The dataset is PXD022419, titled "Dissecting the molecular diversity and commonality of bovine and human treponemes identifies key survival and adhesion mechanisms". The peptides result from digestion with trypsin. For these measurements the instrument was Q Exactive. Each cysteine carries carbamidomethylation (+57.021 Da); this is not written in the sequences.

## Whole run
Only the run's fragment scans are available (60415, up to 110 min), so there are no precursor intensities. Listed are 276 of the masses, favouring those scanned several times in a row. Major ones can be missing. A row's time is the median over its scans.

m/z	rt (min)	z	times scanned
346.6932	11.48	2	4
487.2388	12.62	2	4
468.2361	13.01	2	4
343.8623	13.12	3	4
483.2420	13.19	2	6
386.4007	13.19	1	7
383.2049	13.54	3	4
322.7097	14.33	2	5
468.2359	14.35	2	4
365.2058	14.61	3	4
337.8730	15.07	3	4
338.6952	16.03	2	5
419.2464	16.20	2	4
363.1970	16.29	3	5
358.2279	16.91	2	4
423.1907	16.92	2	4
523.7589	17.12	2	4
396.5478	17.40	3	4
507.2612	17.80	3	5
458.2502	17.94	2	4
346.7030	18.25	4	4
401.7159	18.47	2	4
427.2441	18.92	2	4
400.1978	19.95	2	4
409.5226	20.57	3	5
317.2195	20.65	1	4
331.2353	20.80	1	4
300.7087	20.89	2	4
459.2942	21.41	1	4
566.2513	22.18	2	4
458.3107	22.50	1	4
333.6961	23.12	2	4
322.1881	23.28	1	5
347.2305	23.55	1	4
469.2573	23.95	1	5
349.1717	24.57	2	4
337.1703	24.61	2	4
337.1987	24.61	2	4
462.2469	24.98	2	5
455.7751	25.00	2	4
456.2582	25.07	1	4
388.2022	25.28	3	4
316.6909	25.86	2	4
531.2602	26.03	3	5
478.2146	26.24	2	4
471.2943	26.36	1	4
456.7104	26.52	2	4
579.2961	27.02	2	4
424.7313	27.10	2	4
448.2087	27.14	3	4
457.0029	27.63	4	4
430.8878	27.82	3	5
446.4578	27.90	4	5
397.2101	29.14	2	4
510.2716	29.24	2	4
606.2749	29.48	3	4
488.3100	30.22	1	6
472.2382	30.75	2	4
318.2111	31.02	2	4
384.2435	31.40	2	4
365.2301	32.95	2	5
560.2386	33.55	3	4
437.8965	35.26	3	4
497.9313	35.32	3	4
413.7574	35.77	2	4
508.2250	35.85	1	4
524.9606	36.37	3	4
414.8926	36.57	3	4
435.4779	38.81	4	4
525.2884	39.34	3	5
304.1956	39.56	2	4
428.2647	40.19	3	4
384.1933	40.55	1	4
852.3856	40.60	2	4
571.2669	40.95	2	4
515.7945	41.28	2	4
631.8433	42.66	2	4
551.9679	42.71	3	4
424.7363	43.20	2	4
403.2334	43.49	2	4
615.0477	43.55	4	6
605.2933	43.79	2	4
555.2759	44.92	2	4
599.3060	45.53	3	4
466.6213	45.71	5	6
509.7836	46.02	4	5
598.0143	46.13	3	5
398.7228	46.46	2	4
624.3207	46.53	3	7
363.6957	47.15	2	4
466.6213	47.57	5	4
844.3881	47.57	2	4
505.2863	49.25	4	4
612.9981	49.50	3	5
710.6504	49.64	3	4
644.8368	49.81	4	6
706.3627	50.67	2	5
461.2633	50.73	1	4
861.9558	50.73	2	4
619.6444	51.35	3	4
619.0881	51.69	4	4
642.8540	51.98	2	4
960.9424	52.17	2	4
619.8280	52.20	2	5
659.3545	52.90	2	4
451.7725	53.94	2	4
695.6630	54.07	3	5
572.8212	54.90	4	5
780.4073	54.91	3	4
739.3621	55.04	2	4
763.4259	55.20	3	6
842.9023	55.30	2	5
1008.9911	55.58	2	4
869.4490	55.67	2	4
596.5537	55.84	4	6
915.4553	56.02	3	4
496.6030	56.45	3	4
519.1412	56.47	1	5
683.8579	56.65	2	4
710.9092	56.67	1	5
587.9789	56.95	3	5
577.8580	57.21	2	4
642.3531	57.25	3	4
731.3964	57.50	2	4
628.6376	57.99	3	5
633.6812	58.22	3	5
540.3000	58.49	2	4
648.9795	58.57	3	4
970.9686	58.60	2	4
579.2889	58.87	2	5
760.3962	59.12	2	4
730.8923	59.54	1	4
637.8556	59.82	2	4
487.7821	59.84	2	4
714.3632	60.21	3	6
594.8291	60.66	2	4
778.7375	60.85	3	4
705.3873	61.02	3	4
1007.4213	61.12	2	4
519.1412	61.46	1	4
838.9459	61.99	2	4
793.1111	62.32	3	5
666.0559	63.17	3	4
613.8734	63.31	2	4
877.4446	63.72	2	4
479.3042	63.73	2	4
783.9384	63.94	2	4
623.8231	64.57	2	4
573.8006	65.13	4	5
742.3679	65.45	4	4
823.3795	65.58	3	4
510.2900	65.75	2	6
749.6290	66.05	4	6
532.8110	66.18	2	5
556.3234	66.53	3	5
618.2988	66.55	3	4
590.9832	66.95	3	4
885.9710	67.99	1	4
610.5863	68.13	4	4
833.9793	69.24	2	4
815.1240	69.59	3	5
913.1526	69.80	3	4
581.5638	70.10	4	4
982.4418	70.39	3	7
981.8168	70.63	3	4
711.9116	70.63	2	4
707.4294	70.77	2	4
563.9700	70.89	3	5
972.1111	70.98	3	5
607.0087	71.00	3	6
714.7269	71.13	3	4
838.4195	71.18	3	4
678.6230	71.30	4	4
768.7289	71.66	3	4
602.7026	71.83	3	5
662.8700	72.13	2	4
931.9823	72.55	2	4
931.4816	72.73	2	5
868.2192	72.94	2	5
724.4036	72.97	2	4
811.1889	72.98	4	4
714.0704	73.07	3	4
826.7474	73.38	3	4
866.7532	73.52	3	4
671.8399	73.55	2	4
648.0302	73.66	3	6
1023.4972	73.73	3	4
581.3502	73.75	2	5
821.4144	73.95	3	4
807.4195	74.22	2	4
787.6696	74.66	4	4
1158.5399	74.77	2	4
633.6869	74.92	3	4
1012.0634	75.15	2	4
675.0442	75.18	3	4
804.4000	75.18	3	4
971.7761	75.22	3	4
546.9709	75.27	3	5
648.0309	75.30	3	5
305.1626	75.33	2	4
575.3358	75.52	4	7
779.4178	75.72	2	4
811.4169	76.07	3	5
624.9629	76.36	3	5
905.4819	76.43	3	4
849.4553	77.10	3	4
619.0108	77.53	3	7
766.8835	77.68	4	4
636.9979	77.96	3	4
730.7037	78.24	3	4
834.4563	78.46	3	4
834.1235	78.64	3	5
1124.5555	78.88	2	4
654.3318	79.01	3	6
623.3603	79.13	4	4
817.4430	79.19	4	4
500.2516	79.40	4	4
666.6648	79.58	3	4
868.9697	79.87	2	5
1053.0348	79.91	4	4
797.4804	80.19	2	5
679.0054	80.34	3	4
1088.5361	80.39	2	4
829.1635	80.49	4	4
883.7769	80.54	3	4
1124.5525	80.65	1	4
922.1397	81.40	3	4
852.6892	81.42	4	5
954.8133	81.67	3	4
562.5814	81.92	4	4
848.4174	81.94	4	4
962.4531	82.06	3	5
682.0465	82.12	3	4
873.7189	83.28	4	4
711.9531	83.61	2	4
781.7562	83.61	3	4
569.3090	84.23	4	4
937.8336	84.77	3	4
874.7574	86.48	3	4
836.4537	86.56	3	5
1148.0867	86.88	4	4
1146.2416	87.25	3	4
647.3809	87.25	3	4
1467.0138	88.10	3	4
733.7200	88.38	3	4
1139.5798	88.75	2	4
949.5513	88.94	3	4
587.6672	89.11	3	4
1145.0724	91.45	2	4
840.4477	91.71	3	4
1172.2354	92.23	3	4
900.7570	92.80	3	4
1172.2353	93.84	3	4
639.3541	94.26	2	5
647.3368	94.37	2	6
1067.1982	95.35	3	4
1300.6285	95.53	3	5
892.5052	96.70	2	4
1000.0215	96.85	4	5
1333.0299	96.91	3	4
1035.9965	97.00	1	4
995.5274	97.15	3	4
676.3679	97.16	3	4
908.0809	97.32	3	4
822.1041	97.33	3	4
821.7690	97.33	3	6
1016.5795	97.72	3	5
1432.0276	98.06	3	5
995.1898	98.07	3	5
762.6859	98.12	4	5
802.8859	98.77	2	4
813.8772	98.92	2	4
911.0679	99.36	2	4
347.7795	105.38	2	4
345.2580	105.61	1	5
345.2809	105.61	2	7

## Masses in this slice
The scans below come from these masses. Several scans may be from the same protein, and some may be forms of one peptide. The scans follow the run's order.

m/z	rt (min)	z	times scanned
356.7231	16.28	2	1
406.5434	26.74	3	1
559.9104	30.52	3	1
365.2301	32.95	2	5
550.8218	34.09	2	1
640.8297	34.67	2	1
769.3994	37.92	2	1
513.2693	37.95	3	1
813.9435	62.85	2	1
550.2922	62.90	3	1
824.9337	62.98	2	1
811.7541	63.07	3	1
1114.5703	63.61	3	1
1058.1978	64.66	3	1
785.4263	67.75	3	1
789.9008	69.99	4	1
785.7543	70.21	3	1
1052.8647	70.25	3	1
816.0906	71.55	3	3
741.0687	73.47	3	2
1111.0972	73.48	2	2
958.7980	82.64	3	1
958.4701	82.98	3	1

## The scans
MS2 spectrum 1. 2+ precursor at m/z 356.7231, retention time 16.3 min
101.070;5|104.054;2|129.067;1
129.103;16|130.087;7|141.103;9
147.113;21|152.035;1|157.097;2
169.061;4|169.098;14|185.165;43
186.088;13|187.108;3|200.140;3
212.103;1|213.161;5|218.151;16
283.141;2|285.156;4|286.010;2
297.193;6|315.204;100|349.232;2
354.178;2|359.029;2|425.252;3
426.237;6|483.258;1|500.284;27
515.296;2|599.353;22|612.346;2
Putative IDs: {"IVGQPAK": "95%"}
Fragment assignments: Q immonium at 101.070; y1-H2O at 129.103; y1-NH3 at 130.087; PA-CO internal at 141.103; y1 at 147.113; VG internal at 157.097; PA internal at 169.098; a2 at 185.165; GQ internal at 186.088; y2-H2O at 200.140; b2 at 213.161; y2 at 218.151; GQP internal at 283.141; VGQ internal at 285.156; y3-H2O at 297.193; y3 at 315.204; GQPA internal at 354.178; y4-H2O at 425.252; y4-NH3 at 426.237; y5-NH3 at 483.258; y5 at 500.284; y6 at 599.353

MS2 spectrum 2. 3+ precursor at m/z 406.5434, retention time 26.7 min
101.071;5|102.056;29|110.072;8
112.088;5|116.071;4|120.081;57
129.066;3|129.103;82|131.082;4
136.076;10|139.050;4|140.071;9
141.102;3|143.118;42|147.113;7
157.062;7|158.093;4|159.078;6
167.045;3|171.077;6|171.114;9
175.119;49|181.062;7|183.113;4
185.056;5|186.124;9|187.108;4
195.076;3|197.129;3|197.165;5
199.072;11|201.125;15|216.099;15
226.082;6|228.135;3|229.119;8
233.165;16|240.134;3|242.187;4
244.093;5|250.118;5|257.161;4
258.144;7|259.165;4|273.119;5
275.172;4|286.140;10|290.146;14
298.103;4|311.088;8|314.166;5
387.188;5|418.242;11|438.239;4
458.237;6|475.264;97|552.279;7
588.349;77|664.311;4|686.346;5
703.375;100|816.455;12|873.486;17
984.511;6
Putative IDs: {"NETGIDLGKDR": "99%"}
Fragment assignments: E immonium at 102.056; R-NH3 immonium at 112.088; TG-CO internal at 131.082; GI-CO internal at 143.118; y1-NH3 at 158.093; TG internal at 159.078; GI internal at 171.114; y1 at 175.119; GK internal at 186.124; ID-CO internal at 201.125; a2 at 216.099; b2-H2O at 226.082; ID internal at 229.119; b2 at 244.093; y2-NH3 at 273.119; GID internal at 286.140; y2 at 290.146; TGID internal at 387.188; y3 at 418.242; y4-NH3 at 458.237; y4 at 475.264; y5 at 588.349; y6-NH3 at 686.346; y6 at 703.375; y7 at 816.455; y8 at 873.486

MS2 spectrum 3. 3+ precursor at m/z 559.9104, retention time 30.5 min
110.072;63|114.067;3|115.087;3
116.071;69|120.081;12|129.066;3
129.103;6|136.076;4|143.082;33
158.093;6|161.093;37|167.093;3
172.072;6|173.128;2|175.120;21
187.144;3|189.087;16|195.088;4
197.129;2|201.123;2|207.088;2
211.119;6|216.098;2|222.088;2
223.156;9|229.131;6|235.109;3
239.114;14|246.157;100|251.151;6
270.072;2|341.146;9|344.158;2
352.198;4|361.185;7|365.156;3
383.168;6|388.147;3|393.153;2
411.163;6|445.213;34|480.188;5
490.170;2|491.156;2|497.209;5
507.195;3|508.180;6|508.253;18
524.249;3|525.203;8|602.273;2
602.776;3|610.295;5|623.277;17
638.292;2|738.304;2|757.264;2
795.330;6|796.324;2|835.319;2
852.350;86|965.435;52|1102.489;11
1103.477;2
Putative IDs: {"STNGDTHLGGDDFDAR": "99%"}
Fragment assignments: H immonium at 110.072; F immonium at 120.081; y1-NH3 at 158.093; a2 at 161.093; NG internal at 172.072; y1 at 175.120; b2 at 189.087; TH-CO internal at 211.119; TN internal at 216.098; HL-CO internal at 223.156; y2-NH3 at 229.131; TH internal at 239.114; y2 at 246.157; HL internal at 251.151; y3-NH3 at 344.158; THL internal at 352.198; y3 at 361.185; TNGD internal at 388.147; GDTH internal at 411.163; y4 at 508.253; y11++ at 602.273; y5 at 623.277; y6 at 738.304; y7 at 795.330; y8-NH3 at 835.319; y8 at 852.350; y9 at 965.435; y10 at 1102.489

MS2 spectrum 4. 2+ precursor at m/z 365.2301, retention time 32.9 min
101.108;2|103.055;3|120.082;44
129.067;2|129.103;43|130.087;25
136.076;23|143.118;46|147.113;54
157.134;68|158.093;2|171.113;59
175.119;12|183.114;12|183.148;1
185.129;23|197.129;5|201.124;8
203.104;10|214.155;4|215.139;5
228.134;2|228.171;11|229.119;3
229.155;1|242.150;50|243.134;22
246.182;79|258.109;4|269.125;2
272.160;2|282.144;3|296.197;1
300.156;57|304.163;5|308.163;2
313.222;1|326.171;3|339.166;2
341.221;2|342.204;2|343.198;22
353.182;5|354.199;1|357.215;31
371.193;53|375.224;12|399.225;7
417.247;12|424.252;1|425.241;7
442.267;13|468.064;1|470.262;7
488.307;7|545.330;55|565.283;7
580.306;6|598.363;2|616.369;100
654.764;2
Putative IDs: {"IAGLEVK": "99%"}
Fragment assignments: K immonium at 101.108; AG internal at 129.067; y1-H2O at 129.103; y1-NH3 at 130.087; GL-CO internal at 143.118; y1 at 147.113; a2 at 157.134; GL internal at 171.113; b2 at 185.129; EV-CO internal at 201.124; a3 at 214.155; LE-CO internal at 215.139; y2-H2O at 228.171; EV internal at 229.119; y2-NH3 at 229.155; b3 at 242.150; LE internal at 243.134; y2 at 246.182; GLE-H2O internal at 282.144; GLE internal at 300.156; LEV internal at 342.204; y3-H2O at 357.215; AGLE internal at 371.193; y3 at 375.224; GLEV internal at 399.225; y4 at 488.307; y5 at 545.330; y6-H2O at 598.363; y6 at 616.369

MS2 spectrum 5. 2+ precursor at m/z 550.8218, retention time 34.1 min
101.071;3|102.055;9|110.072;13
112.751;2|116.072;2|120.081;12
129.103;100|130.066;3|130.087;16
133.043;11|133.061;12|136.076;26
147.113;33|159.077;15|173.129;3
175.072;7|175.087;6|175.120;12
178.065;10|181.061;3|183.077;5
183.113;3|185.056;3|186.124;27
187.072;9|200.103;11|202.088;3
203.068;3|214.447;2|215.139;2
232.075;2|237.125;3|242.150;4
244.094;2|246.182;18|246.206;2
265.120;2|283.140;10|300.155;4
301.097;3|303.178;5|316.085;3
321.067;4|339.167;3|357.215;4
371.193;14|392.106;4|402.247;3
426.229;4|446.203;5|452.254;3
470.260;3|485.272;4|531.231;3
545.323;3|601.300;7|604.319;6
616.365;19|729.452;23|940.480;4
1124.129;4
Compared with scan 4, this peptide measures about 371.18 Da heavier. Shared peaks include scan 4's y1, y2 and y6.
Putative IDs: {"DAGKIAGLEVK": "99%"}
Fragment assignments: E immonium at 102.055; y1-H2O at 129.103; y1-NH3 at 130.087; y1 at 147.113; a2 at 159.077; b2 at 187.072; IAG internal at 242.150; b3 at 244.094; y2 at 246.182; GLE internal at 300.155; y3-H2O at 357.215; AGLE internal at 371.193; b5 at 485.272; y6 at 616.365; y7 at 729.452

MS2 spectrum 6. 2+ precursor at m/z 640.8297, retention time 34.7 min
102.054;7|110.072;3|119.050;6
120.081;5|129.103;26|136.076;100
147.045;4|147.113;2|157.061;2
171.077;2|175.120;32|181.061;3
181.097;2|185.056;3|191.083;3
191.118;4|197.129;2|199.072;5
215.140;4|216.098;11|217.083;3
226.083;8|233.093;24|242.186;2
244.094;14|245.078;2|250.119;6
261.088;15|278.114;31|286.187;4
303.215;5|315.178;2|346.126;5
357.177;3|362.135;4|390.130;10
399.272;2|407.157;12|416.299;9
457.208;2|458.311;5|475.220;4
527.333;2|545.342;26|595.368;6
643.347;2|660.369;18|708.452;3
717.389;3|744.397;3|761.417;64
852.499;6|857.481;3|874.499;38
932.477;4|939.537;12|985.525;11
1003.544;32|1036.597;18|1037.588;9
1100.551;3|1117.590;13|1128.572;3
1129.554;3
Putative IDs: {"YNELTDELKR": "99%"}
Fragment assignments: E immonium at 102.054; Y immonium at 136.076; y1 at 175.120; LT-H2O internal at 197.129; TD-H2O internal at 199.072; LT internal at 215.140; TD internal at 217.083; LK internal at 242.186; DE internal at 245.078; a2 at 250.119; b2-NH3 at 261.088; b2 at 278.114; y2-NH3 at 286.187; y2 at 303.215; TDE internal at 346.126; NEL internal at 357.177; b3-NH3 at 390.130; y3-NH3 at 399.272; b3 at 407.157; y3 at 416.299; y4-H2O at 527.333; y4 at 545.342; y5-NH3 at 643.347; y5 at 660.369; y6-NH3 at 744.397; y6 at 761.417; y7-NH3 at 857.481; y7 at 874.499; y8-H2O at 985.525; y8 at 1003.544; y9 at 1117.590
Likely interfering peptide: NEPSGSLHGILR, 2+, precursor 640.34. Ions: b2 at 244.094; y4 at 458.311; y5 at 595.368; y6 at 708.452; y9 at 939.537; y10 at 1036.597

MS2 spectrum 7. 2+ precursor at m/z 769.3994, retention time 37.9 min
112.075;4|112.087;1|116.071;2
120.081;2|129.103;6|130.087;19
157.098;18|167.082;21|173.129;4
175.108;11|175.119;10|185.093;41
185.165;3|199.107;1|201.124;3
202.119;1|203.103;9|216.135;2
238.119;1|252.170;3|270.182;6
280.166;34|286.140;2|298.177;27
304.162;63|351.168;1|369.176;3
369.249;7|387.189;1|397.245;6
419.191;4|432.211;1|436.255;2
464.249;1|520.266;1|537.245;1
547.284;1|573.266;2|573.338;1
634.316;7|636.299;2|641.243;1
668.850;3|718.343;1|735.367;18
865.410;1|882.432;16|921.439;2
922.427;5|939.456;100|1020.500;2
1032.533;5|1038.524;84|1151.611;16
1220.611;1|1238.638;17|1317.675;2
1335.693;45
Putative IDs: {"TTPSIVGFTSKDER": "99%"}
Fragment assignments: R-NH3 immonium at 112.087; F immonium at 120.081; VG-CO internal at 129.103; VG internal at 157.098; SI-CO internal at 173.129; a2 at 175.108; y1 at 175.119; b2-H2O at 185.093; TP internal at 199.107; SI internal at 201.124; b2 at 203.103; SK internal at 216.135; IVG internal at 270.182; PSI-H2O internal at 280.166; TPS internal at 286.140; PSI internal at 298.177; y2 at 304.162; b4-H2O at 369.176; b4 at 387.189; PSIV internal at 397.245; y3 at 419.191; TSKD internal at 432.211; FTSK internal at 464.249; y4 at 547.284; y5 at 634.316; y6-NH3 at 718.343; y6 at 735.367; y7-NH3 at 865.410; y7 at 882.432; y8-H2O at 921.439; y8-NH3 at 922.427; y8 at 939.456; y9 at 1038.524; y10 at 1151.611; y11 at 1238.638; y12-H2O at 1317.675; y12 at 1335.693

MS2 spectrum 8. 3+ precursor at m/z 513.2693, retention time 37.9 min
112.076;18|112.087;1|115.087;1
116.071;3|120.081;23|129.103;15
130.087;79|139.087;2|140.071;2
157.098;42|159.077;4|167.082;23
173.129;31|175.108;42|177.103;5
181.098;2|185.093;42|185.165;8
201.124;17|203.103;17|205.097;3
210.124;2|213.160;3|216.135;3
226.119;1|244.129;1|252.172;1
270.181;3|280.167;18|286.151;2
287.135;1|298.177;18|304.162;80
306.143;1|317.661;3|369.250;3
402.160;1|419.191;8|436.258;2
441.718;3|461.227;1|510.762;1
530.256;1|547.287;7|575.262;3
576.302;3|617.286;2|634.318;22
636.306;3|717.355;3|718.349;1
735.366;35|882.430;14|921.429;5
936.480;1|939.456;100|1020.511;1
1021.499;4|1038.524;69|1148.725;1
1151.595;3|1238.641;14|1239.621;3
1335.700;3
Same neutral mass as scan 7, at another charge and at about the same time. Recurring here: that scan's y5, y6, y7, y8, y9, y10, y11 and y12.
Putative IDs: {"TTPSIVGFTSKDER": "99%"}
Fragment assignments: R-NH3 immonium at 112.087; F immonium at 120.081; VG-CO internal at 129.103; VG internal at 157.098; SI-CO internal at 173.129; a2 at 175.108; GF-CO internal at 177.103; b2-H2O at 185.093; IV-CO internal at 185.165; SI internal at 201.124; b2 at 203.103; GF internal at 205.097; IV internal at 213.160; SK internal at 216.135; KD internal at 244.129; IVG internal at 270.181; PSI-H2O internal at 280.167; y2-H2O at 286.151; y2-NH3 at 287.135; PSI internal at 298.177; y2 at 304.162; GFT internal at 306.143; y5++ at 317.661; y3-NH3 at 402.160; y3 at 419.191; y7++ at 441.718; y8-H2O++ at 461.227; y9-H2O++ at 510.762; y4-NH3 at 530.256; y4 at 547.287; y10++ at 576.302; y5-NH3 at 617.286; y5 at 634.318; y6-H2O at 717.355; y6-NH3 at 718.349; y6 at 735.366; y7 at 882.430; y8-H2O at 921.429; y8 at 939.456; y9-H2O at 1020.511; y9-NH3 at 1021.499; y9 at 1038.524; y10 at 1151.595; y11 at 1238.641; y12 at 1335.700

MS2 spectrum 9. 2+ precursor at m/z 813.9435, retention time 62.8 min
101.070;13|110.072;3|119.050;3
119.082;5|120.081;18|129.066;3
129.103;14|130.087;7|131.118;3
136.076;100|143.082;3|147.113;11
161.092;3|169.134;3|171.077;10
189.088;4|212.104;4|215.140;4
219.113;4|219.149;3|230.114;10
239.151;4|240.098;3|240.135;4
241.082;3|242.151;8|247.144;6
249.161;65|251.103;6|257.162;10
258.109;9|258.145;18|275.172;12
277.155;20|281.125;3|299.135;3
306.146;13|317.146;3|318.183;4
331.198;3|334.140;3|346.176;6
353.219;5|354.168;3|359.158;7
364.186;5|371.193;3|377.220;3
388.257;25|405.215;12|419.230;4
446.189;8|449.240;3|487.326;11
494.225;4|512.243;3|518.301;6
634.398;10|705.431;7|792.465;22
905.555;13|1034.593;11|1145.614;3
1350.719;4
Putative IDs: {"LYSTQEISAFVLQK": "99%"}
Fragment assignments: Q immonium at 101.070; F immonium at 120.081; y1-H2O at 129.103; y1-NH3 at 130.087; Y immonium at 136.076; y1 at 147.113; ST-CO internal at 161.092; ST-H2O internal at 171.077; ST internal at 189.088; TQ-H2O internal at 212.104; AF internal at 219.113; FV-CO internal at 219.149; TQ internal at 230.114; QE-H2O internal at 240.098; LQ internal at 242.151; FV internal at 247.144; a2 at 249.161; YS internal at 251.103; y2-H2O at 257.162; QE internal at 258.109; y2-NH3 at 258.145; y2 at 275.172; b2 at 277.155; STQ-H2O internal at 299.135; SAF internal at 306.146; STQ internal at 317.146; AFV internal at 318.183; b3-H2O at 346.176; TQE internal at 359.158; b3 at 364.186; QEI internal at 371.193; y3 at 388.257; SAFV internal at 405.215; ISAF internal at 419.230; STQE internal at 446.189; y4 at 487.326; y5 at 634.398; y6 at 705.431; y7 at 792.465; y8 at 905.555; y9 at 1034.593; y10-NH3 at 1145.614; y12 at 1350.719

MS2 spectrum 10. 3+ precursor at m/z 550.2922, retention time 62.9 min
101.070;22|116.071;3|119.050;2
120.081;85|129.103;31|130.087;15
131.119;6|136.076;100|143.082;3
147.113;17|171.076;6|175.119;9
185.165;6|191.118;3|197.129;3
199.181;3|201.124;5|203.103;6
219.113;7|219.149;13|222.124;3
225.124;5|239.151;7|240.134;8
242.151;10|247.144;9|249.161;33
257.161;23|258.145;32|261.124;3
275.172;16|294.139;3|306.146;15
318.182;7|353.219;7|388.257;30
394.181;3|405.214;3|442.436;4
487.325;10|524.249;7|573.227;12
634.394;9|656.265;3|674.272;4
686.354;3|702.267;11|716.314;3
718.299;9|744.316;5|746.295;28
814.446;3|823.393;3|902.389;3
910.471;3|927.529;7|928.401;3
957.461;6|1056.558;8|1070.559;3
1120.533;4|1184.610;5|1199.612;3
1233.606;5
Compared with scan 9, the neutral mass is about 21.98 Da heavier. The peaks in common include scan 9's y1, y2, y3, y4 and y5. Moved by the same mass: scan 9's y9 to 1056.558.
Putative IDs: {"LYSTQEISAFVLQK, carrying a sodium ion in place of a proton (+21.982 Da) at an undetermined site": "90%"}
Fragment assignments: Q immonium at 101.070; F immonium at 120.081; y1-H2O at 129.103; y1-NH3 at 130.087; Y immonium at 136.076; y1 at 147.113; AF-CO internal at 191.118; IS internal at 201.124; AF internal at 219.113; FV-CO internal at 219.149; LQ internal at 242.151; FV internal at 247.144; a2 at 249.161; y2-H2O at 257.161; y2-NH3 at 258.145; y2 at 275.172; SAF internal at 306.146; AFV internal at 318.182; y6++ at 353.219; y3 at 388.257; SAFV internal at 405.214; y4 at 487.325; y5 at 634.394; b6 at 744.316; y9 at 1056.558

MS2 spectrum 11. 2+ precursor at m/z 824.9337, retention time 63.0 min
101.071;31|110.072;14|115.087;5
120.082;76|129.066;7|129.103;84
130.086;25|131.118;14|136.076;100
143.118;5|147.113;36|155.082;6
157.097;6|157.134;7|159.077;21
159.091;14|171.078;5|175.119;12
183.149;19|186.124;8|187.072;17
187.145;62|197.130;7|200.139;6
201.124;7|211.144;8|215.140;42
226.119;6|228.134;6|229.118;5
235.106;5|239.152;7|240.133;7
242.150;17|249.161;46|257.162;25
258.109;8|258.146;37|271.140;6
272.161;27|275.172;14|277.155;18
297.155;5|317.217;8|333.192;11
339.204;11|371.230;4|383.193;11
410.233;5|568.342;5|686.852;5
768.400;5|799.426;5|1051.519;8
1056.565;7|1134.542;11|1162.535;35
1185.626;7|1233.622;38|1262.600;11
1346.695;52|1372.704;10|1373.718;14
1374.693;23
Putative IDs: {"LYSTQEISAFVLQK + a sodium ion in place of a proton (+21.982 Da) (site open)": "40%", "other": "60%"}
Fragment assignments: Q immonium at 101.071; F immonium at 120.082; y1-H2O at 129.103; y1-NH3 at 130.086; Y immonium at 136.076; y1 at 147.113; a2 at 249.161; y2-H2O at 257.162; y2-NH3 at 258.146; ISA internal at 272.161; y2 at 275.172; b2 at 277.155; y3-NH3 at 371.230; y12++ at 686.852; y13++ at 768.400; y9 at 1056.565; a10 at 1134.542; b10 at 1162.535; a12 at 1346.695; y12 at 1372.704; y12 M+1 at 1373.718; b12 at 1374.693

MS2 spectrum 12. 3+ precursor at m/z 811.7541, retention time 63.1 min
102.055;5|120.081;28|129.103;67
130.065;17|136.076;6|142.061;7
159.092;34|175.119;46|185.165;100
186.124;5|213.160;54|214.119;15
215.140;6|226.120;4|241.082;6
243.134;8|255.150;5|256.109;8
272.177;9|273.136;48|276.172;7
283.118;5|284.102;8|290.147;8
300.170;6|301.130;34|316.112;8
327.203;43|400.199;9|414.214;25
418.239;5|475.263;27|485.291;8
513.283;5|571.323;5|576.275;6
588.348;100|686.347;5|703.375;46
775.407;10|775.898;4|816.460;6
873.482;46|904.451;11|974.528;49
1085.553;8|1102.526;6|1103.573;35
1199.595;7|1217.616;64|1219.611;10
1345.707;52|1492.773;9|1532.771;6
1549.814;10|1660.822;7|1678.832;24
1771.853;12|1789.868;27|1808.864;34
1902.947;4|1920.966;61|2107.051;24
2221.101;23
Against scan 2, this peptide measures about 1215.63 Da heavier. Shared peaks include scan 2's y1, y2, y3, y4, y5, y6, y7 and y8.
Putative IDs: {"IVNWLEEGFKNETGIDLGKDR": "99%"}
Fragment assignments: E immonium at 102.055; F immonium at 120.081; W immonium at 159.092; y1 at 175.119; a2 at 185.165; GK internal at 186.124; b2 at 213.160; VN internal at 214.119; LE-CO internal at 215.140; LE internal at 243.134; WL-CO internal at 272.177; NW-CO internal at 273.136; FK internal at 276.172; y2 at 290.147; WL internal at 300.170; NW internal at 301.130; EEG internal at 316.112; b3 at 327.203; VNW internal at 400.199; NWL internal at 414.214; y3 at 418.239; y4 at 475.263; a4 at 485.291; b4 at 513.283; y5-NH3 at 571.323; y5 at 588.348; y6-NH3 at 686.347; y6 at 703.375; y14++ at 775.407; y7 at 816.460; y8 at 873.482; y16++ at 904.451; y9 at 974.528; y10-H2O at 1085.553; y10 at 1103.573; y11 at 1217.616; y12 at 1345.707; y13 at 1492.773; y14-NH3 at 1532.771; y14 at 1549.814; y15-H2O at 1660.822; y15 at 1678.832; y16-H2O at 1789.868; y17-H2O at 1902.947; y17 at 1920.966; y18 at 2107.051; y19 at 2221.101

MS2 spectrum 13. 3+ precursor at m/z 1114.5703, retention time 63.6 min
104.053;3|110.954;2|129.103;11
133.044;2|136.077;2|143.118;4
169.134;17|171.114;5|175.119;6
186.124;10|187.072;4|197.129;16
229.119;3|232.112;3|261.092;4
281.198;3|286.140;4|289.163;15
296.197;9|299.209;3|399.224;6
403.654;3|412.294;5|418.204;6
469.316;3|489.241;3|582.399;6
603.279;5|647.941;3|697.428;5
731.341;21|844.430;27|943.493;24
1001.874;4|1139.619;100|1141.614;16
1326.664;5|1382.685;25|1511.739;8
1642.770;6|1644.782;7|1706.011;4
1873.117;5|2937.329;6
Putative IDs: {"GKIIGIDLGTTNSCVAVMEGGEPVVIQNAEGGR": "99%"}
Fragment assignments: M immonium at 104.053; C(cam) immonium at 133.044; IG-CO internal at 143.118; PV-CO internal at 169.134; IG internal at 171.114; y1 at 175.119; b2 at 186.124; EG internal at 187.072; PV internal at 197.129; ID internal at 229.119; ME internal at 261.092; b3-H2O at 281.198; GID internal at 286.140; y3 at 289.163; PVV internal at 296.197; b3 at 299.209; IGID internal at 399.224; b4 at 412.294; y4 at 418.204; b5 at 469.316; y5 at 489.241; b6 at 582.399; y6 at 603.279; b7 at 697.428; y7 at 731.341; y8 at 844.430; y9 at 943.493; y11 at 1139.619; y14 at 1382.685; y15 at 1511.739; y16 at 1642.770

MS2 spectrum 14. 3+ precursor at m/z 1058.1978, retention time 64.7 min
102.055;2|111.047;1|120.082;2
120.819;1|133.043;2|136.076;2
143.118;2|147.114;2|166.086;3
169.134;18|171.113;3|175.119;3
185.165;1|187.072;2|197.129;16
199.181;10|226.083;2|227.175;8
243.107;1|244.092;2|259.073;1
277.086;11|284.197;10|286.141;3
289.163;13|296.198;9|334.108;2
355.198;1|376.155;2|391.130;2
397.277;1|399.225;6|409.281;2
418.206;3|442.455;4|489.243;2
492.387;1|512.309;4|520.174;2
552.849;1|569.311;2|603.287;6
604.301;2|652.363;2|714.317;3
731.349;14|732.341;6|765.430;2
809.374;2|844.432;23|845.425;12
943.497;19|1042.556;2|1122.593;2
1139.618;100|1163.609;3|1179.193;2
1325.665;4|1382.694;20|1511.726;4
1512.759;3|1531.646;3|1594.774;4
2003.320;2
Against scan 13, the neutral mass is about 169.12 Da lighter. Shared peaks include scan 13's y5, y6, y7, y8, y9, y11, y14 and y15.
Putative IDs: {"IIGIDLGTTNSCVAVM(ox)EGGEPVVIQNAEGGR": "99%"}
Fragment assignments: E immonium at 102.055; C(cam) immonium at 133.043; IG-CO internal at 143.118; PV-CO internal at 169.134; IG internal at 171.113; y1 at 175.119; EG internal at 187.072; PV internal at 197.129; a2 at 199.181; EGG-H2O internal at 226.083; b2 at 227.175; QN internal at 243.107; EGG internal at 244.092; M(ox)E-H2O internal at 259.073; M(ox)E internal at 277.086; b3 at 284.197; GID internal at 286.141; y3 at 289.163; PVV internal at 296.198; M(ox)EG internal at 334.108; VM(ox)E internal at 376.155; M(ox)EGG internal at 391.130; b4 at 397.277; IGID internal at 399.225; PVVI internal at 409.281; y4 at 418.206; y5 at 489.243; b5 at 512.309; y6 at 603.287; y7-NH3 at 714.317; y7 at 731.349; y8 at 844.432; y9 at 943.497; y10 at 1042.556; y11-NH3 at 1122.593; y11 at 1139.618; y13 at 1325.665; y14 at 1382.694; y15 at 1511.726; y16-CH4SO at 1594.774

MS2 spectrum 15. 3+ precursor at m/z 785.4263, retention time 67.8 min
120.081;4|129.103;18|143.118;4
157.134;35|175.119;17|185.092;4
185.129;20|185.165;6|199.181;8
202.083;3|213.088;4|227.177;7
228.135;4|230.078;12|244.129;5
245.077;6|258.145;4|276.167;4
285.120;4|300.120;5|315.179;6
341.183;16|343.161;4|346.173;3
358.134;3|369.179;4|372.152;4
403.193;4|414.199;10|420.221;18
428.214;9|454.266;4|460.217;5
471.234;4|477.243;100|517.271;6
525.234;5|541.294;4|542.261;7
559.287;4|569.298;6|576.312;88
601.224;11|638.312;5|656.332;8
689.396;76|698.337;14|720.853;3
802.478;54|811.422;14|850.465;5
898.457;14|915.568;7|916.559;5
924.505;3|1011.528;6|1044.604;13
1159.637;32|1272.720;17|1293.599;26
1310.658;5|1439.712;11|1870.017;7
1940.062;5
Putative IDs: {"ALNDAGISPDKIDEILLVGGSTR": "99%"}
Fragment assignments: a2 at 157.134; y1 at 175.119; SP internal at 185.092; b2 at 185.129; IL-CO internal at 199.181; GGS internal at 202.083; PD internal at 213.088; IL internal at 227.177; LN internal at 228.135; ND internal at 230.078; DK internal at 244.129; DE internal at 245.077; GIS internal at 258.145; y2 at 276.167; SPD internal at 300.120; PDK internal at 341.183; LND internal at 343.161; y3-NH3 at 346.173; NDAG internal at 358.134; y4-NH3 at 403.193; b4 at 414.199; y4 at 420.221; SPDK internal at 428.214; PDKI internal at 454.266; y5-NH3 at 460.217; y5 at 477.243; b6-NH3 at 525.234; b6 at 542.261; y6-NH3 at 559.287; PDKID internal at 569.298; y6 at 576.312; b7-NH3 at 638.312; y7 at 689.396; PDKIDE internal at 698.337; y8 at 802.478; y16++ at 850.465; y9 at 915.568; y10 at 1044.604; y11 at 1159.637; y12 at 1272.720; b13 at 1310.658; b14 at 1439.712; y18 at 1870.017

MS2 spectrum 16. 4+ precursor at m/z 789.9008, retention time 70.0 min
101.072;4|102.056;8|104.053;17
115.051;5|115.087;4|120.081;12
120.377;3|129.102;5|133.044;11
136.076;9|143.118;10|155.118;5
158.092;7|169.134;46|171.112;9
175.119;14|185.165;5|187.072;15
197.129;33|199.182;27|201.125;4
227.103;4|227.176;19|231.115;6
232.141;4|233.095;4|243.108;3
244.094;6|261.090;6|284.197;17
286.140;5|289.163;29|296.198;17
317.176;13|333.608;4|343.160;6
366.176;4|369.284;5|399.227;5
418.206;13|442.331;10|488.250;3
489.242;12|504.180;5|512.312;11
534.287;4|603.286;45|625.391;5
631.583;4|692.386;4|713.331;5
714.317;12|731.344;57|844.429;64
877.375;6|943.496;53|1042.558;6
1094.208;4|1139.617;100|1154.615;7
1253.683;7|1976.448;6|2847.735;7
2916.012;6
Against scan 14, this peptide measures about 16.00 Da lighter. Recurring here: that scan's y4, y5, y6, y7, y8, y9, y10 and y11.
Putative IDs: {"IIGIDLGTTNSCVAVMEGGEPVVIQNAEGGR": "99%"}
Fragment assignments: Q immonium at 101.072; E immonium at 102.056; M immonium at 104.053; GG internal at 115.051; C(cam) immonium at 133.044; IG-CO internal at 143.118; y1-NH3 at 158.092; PV-CO internal at 169.134; IG internal at 171.112; y1 at 175.119; EG internal at 187.072; PV internal at 197.129; a2 at 199.182; EP internal at 227.103; b2 at 227.176; VM internal at 231.115; y2 at 232.141; ME-CO internal at 233.095; QN internal at 243.108; EGG internal at 244.094; ME internal at 261.090; b3 at 284.197; GID internal at 286.140; y3 at 289.163; PVV internal at 296.198; y7++ at 366.176; IGID internal at 399.227; y4 at 418.206; y5 at 489.242; b5 at 512.312; y6 at 603.286; b6 at 625.391; y7-H2O at 713.331; y7-NH3 at 714.317; y7 at 731.344; y8 at 844.429; y9 at 943.496; y10 at 1042.558; y11 at 1139.617

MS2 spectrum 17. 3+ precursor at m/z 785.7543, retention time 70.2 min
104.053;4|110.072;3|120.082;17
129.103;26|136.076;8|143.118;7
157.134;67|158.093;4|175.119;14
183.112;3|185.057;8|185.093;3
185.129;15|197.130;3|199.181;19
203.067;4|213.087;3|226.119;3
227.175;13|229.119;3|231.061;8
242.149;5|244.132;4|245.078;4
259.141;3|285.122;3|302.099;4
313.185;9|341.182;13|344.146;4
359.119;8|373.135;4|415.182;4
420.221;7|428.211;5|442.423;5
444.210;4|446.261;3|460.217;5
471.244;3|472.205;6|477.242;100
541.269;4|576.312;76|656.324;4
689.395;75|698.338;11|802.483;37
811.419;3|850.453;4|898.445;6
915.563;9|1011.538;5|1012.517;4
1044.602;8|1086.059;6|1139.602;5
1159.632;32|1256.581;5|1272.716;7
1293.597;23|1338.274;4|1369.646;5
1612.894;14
Compared with scan 15, the neutral mass is about 0.98 Da heavier. Recurring here: that scan's y5, y6, y7, y8, y9, y10, y11 and y12. Moved by the same mass: that scan's b4 to 415.182.
Putative IDs: {"ALN(deam)DAGISPDKIDEILLVGGSTR": "98%"}
Fragment assignments: a2 at 157.134; y1-NH3 at 158.093; y1 at 175.119; SP internal at 185.093; b2 at 185.129; IL-CO internal at 199.181; N(deam)D-CO internal at 203.067; PD internal at 213.087; IL internal at 227.175; LN(deam) internal at 229.119; N(deam)D internal at 231.061; AGI internal at 242.149; DK internal at 244.132; DE internal at 245.078; y2-NH3 at 259.141; N(deam)DA internal at 302.099; PDK internal at 341.182; LN(deam)D internal at 344.146; N(deam)DAG internal at 359.119; b4 at 415.182; y4 at 420.221; SPDK internal at 428.211; y5-NH3 at 460.217; IDEI internal at 471.244; y5 at 477.242; y6 at 576.312; b7 at 656.324; y7 at 689.395; PDKIDE internal at 698.338; y8 at 802.483; y9 at 915.563; y10 at 1044.602; y21++ at 1086.059; y11 at 1159.632; y12 at 1272.716; y15 at 1612.894

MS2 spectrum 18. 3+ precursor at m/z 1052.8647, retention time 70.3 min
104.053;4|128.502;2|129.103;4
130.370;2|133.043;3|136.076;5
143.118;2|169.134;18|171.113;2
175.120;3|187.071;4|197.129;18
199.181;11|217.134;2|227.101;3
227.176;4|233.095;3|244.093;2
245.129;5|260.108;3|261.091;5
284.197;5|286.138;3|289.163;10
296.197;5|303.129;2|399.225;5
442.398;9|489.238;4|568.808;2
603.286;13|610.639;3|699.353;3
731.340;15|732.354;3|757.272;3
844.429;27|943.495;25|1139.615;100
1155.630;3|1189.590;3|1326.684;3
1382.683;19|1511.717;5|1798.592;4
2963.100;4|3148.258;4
Same neutral mass as scan 16, at another charge and at about the same time. Shared peaks include that scan's y1, y3, y5, y6, y7, y8, y9 and y11.
Putative IDs: {"IIGIDLGTTNSCVAVMEGGEPVVIQNAEGGR": "90%"}
Fragment assignments: M immonium at 104.053; C(cam) immonium at 133.043; IG-CO internal at 143.118; PV-CO internal at 169.134; IG internal at 171.113; y1 at 175.120; EG internal at 187.071; PV internal at 197.129; a2 at 199.181; EP internal at 227.101; b2 at 227.176; ME-CO internal at 233.095; EGG internal at 244.093; y5++ at 245.129; CV internal at 260.108; ME internal at 261.091; b3 at 284.197; GID internal at 286.138; y3 at 289.163; PVV internal at 296.197; TNS internal at 303.129; IGID internal at 399.225; y5 at 489.238; y6 at 603.286; y7 at 731.340; y8 at 844.429; y9 at 943.495; y11 at 1139.615; b13-H2O at 1326.684; y14 at 1382.683

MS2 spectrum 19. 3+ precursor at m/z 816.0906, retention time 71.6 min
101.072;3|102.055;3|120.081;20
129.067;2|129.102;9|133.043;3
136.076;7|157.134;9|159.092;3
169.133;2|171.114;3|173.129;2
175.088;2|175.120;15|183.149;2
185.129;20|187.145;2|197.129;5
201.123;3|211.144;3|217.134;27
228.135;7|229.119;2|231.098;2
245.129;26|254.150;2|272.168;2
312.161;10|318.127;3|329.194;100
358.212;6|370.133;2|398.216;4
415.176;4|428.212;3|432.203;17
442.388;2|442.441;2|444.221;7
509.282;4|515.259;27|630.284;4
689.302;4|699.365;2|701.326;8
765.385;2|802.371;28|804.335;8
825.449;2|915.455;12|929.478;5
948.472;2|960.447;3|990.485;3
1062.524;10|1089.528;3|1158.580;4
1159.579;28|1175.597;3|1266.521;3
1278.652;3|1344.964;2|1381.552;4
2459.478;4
Putative IDs: {"IALSSSASTEINLPFITADAN(deam)GPR": "99%"}
Fragment assignments: E immonium at 102.055; F immonium at 120.081; a2 at 157.134; LS-CO internal at 173.129; y1 at 175.120; LP-CO internal at 183.149; b2 at 185.129; LS internal at 201.123; LP internal at 211.144; PF-CO internal at 217.134; IN internal at 228.135; TE internal at 231.098; PF internal at 245.129; y3 at 329.194; LPF internal at 358.212; y4 at 444.221; y5 at 515.259; y6 at 630.284; b8-H2O at 699.365; y7 at 701.326; y8 at 802.371; y9 at 915.455; y10 at 1062.524; y23-NH3++ at 1158.580; y11 at 1159.579

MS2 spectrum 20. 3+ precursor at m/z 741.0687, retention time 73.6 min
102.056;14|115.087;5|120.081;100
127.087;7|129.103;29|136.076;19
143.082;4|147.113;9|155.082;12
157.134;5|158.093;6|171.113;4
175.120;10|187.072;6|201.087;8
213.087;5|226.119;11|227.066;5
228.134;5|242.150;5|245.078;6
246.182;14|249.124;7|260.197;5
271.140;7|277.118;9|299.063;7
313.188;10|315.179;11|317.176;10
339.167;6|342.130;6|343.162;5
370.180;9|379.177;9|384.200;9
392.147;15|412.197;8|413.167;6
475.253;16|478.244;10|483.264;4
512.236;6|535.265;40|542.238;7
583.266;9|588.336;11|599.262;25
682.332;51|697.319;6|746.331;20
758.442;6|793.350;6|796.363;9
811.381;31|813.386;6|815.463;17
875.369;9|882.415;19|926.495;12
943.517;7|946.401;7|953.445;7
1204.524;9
Putative IDs: {"GVNPDEAVAIGAAIQGGILGGDVK": "90%"}
Fragment assignments: E immonium at 102.056; a2 at 129.103; y1 at 147.113; y2 at 246.182; b3 at 271.140; y5 at 475.253; y6 at 588.336; y8 at 758.442; y9 at 815.463; y10-NH3 at 926.495; y10 at 943.517
Likely interfering peptide: GPAWSNSLFEDAAEFGYGM(ox)R, 3+, precursor 741.00. Ions: b2 at 155.082; y1 at 175.120; b3 at 226.119; y3 at 379.177; b4 at 412.197; y4 at 542.238; y5 at 599.262; y6 at 746.331; b8 at 813.386; y7 at 875.369; b11 at 1204.524

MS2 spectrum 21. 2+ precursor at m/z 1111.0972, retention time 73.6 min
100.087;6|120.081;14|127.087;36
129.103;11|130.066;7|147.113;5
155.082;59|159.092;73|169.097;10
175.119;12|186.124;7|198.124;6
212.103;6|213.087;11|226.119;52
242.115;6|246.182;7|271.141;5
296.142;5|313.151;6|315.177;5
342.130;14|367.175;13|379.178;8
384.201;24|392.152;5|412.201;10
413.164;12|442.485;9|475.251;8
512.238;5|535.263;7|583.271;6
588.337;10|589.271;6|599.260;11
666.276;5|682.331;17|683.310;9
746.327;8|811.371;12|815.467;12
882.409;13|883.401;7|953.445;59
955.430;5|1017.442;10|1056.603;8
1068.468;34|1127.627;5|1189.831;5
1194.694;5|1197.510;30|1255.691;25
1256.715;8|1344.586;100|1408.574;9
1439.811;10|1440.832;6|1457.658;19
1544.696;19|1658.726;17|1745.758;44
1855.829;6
The same neutral mass as scan 20, in a different charge state and at about the same time. The peaks in common include scan 20's b3, y1, y2, y5, y6 and y9.
Putative IDs: {"GVNPDEAVAIGAAIQGGILGGDVK": "90%"}
Fragment assignments: a2 at 129.103; y1 at 147.113; y2 at 246.182; b3 at 271.141; y5 at 475.251; y6 at 588.337; b7-NH3 at 666.276; b7 at 683.310; y9 at 815.467; y11 at 1056.603; y12 at 1127.627; y14 at 1255.691; y16 at 1439.811

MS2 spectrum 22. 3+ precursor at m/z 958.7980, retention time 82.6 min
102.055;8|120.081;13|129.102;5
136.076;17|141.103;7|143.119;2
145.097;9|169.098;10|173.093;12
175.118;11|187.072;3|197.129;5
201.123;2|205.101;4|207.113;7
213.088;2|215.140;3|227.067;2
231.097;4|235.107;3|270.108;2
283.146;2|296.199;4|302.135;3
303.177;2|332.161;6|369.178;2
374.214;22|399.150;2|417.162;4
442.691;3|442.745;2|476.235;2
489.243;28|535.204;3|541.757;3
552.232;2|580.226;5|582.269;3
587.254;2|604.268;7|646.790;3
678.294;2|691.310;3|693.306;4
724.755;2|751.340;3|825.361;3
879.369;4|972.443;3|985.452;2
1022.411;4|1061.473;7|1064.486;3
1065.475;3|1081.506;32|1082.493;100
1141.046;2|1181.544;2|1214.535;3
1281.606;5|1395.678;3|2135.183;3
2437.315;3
Putative IDs: {"TAEDYLGETVTEAVITVPAYFN(deam)DAQR": "99%"}
Fragment assignments: E immonium at 102.055; F immonium at 120.081; Y immonium at 136.076; PA-CO internal at 141.103; a2 at 145.097; PA internal at 169.098; b2 at 173.093; y1 at 175.118; GE internal at 187.072; VP internal at 197.129; TV internal at 201.123; AY-CO internal at 207.113; ET-H2O internal at 213.088; IT internal at 215.140; ET internal at 231.097; AY internal at 235.107; b3 at 302.135; y2 at 303.177; PAY internal at 332.161; y3 at 374.214; b4-H2O at 399.150; b4 at 417.162; y4 at 489.243; y9++ at 541.757; a5 at 552.232; b5 at 580.226; y10-H2O++ at 582.269; y5 at 604.268; b6 at 693.306; y6 at 751.340; b8 at 879.369; y8 at 985.452; b10-H2O at 1061.473; y9-H2O at 1064.486; y9-NH3 at 1065.475; y9 at 1082.493; y10 at 1181.544; y12 at 1395.678

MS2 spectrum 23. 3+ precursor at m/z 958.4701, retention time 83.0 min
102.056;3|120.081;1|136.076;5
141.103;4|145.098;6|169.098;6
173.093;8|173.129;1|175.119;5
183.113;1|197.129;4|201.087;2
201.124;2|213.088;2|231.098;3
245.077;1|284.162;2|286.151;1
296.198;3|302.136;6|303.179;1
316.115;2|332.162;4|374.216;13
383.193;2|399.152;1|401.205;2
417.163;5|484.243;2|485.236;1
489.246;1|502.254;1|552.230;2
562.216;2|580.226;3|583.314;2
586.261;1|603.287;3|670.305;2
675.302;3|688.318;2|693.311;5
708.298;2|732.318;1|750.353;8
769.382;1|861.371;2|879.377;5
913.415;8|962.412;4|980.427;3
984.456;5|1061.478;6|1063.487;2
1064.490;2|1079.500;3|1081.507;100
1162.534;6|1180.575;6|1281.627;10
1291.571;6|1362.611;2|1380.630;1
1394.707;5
Compared with scan 22, this peptide measures about 0.98 Da lighter. Recurring here: scan 22's b4, b5, b6, b8, y1, y2, y3 and y4. Moved by the same mass: that scan's y5 to 603.287, y6 to 750.353, y8 to 984.456, y9 to 1081.507, y10 to 1180.575.
Putative IDs: {"TAEDYLGETVTEAVITVPAYFNDAQR": "99%"}
Fragment assignments: E immonium at 102.056; F immonium at 120.081; Y immonium at 136.076; PA-CO internal at 141.103; a2 at 145.098; PA internal at 169.098; b2 at 173.093; TV-CO internal at 173.129; y1 at 175.119; TV-H2O internal at 183.113; VP internal at 197.129; AE internal at 201.087; TV internal at 201.124; ET-H2O internal at 213.088; ET internal at 231.098; ED internal at 245.077; y2-NH3 at 286.151; b3 at 302.136; y2 at 303.179; AED internal at 316.115; PAY internal at 332.162; y3 at 374.216; b4-H2O at 399.152; LGET internal at 401.205; b4 at 417.163; y4 at 489.246; a5 at 552.230; b5-H2O at 562.216; b5 at 580.226; y5-NH3 at 586.261; y5 at 603.287; b6-H2O at 675.302; b6 at 693.311; PAYFND internal at 708.298; b7-H2O at 732.318; y6 at 750.353; b8-H2O at 861.371; b8 at 879.377; y7 at 913.415; b9-H2O at 962.412; b9 at 980.427; y8 at 984.456; b10-H2O at 1061.478; y9-H2O at 1063.487; y9-NH3 at 1064.490; b10 at 1079.500; y9 at 1081.507; b11-H2O at 1162.534; y10 at 1180.575; y11 at 1281.627; b12-H2O at 1291.571; b13-H2O at 1362.611; b13 at 1380.630; y12 at 1394.707

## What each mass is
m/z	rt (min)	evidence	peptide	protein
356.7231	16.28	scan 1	IVGQPAK	dnaK
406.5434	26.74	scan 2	NETGIDLGKDR	dnaK
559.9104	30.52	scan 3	STNGDTHLGGDDFDAR	dnaK
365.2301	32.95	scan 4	IAGLEVK	dnaK
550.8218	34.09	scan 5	DAGKIAGLEVK	dnaK
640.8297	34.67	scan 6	YNELTDELKR	dnaK
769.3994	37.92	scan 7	TTPSIVGFTSKDER	dnaK
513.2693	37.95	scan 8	TTPSIVGFTSKDER	dnaK
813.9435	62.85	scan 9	LYSTQEISAFVLQK	dnaK
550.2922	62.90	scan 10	LYSTQEISAFVLQK plus a sodium ion in place of a proton (+21.982 Da), site not determined	dnaK
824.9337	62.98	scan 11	LYSTQEISAFVLQK plus a sodium ion in place of a proton (+21.982 Da), site not determined (only a guess)	dnaK, if the peptide is right
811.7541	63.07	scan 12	IVNWLEEGFKNETGIDLGKDR	dnaK
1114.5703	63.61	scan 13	GKIIGIDLGTTNSCVAVMEGGEPVVIQNAEGGR	dnaK
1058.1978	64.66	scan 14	IIGIDLGTTNSCVAVM(ox)EGGEPVVIQNAEGGR	dnaK
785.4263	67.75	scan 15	ALNDAGISPDKIDEILLVGGSTR	dnaK
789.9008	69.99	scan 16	IIGIDLGTTNSCVAVMEGGEPVVIQNAEGGR	dnaK
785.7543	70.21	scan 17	ALN(deam)DAGISPDKIDEILLVGGSTR	dnaK
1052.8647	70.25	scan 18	IIGIDLGTTNSCVAVMEGGEPVVIQNAEGGR	dnaK
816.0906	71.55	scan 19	IALSSSASTEINLPFITADAN(deam)GPR	dnaK
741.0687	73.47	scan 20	GVNPDEAVAIGAAIQGGILGGDVK	dnaK
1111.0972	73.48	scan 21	GVNPDEAVAIGAAIQGGILGGDVK	dnaK
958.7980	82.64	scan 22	TAEDYLGETVTEAVITVPAYFN(deam)DAQR	dnaK
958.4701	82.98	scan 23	TAEDYLGETVTEAVITVPAYFNDAQR	dnaK

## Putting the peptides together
- Scans 1, 2, 3, 4, 5, 6, 7, 8, 9, 10, 12, 13, 14, 15, 16, 17, 18, 19, 20, 21, 22 and 23: 15 peptides of Chaperone protein DnaK (dnaK, A0A0B7GVT9, Treponema phagedenis). These scans cover residues 2-55, 77-86, 106-119, 123-148, 153-163, 214-250, 265-288, 317-339 and 358-381 of its 637 residues. Scan 11 may belong here too.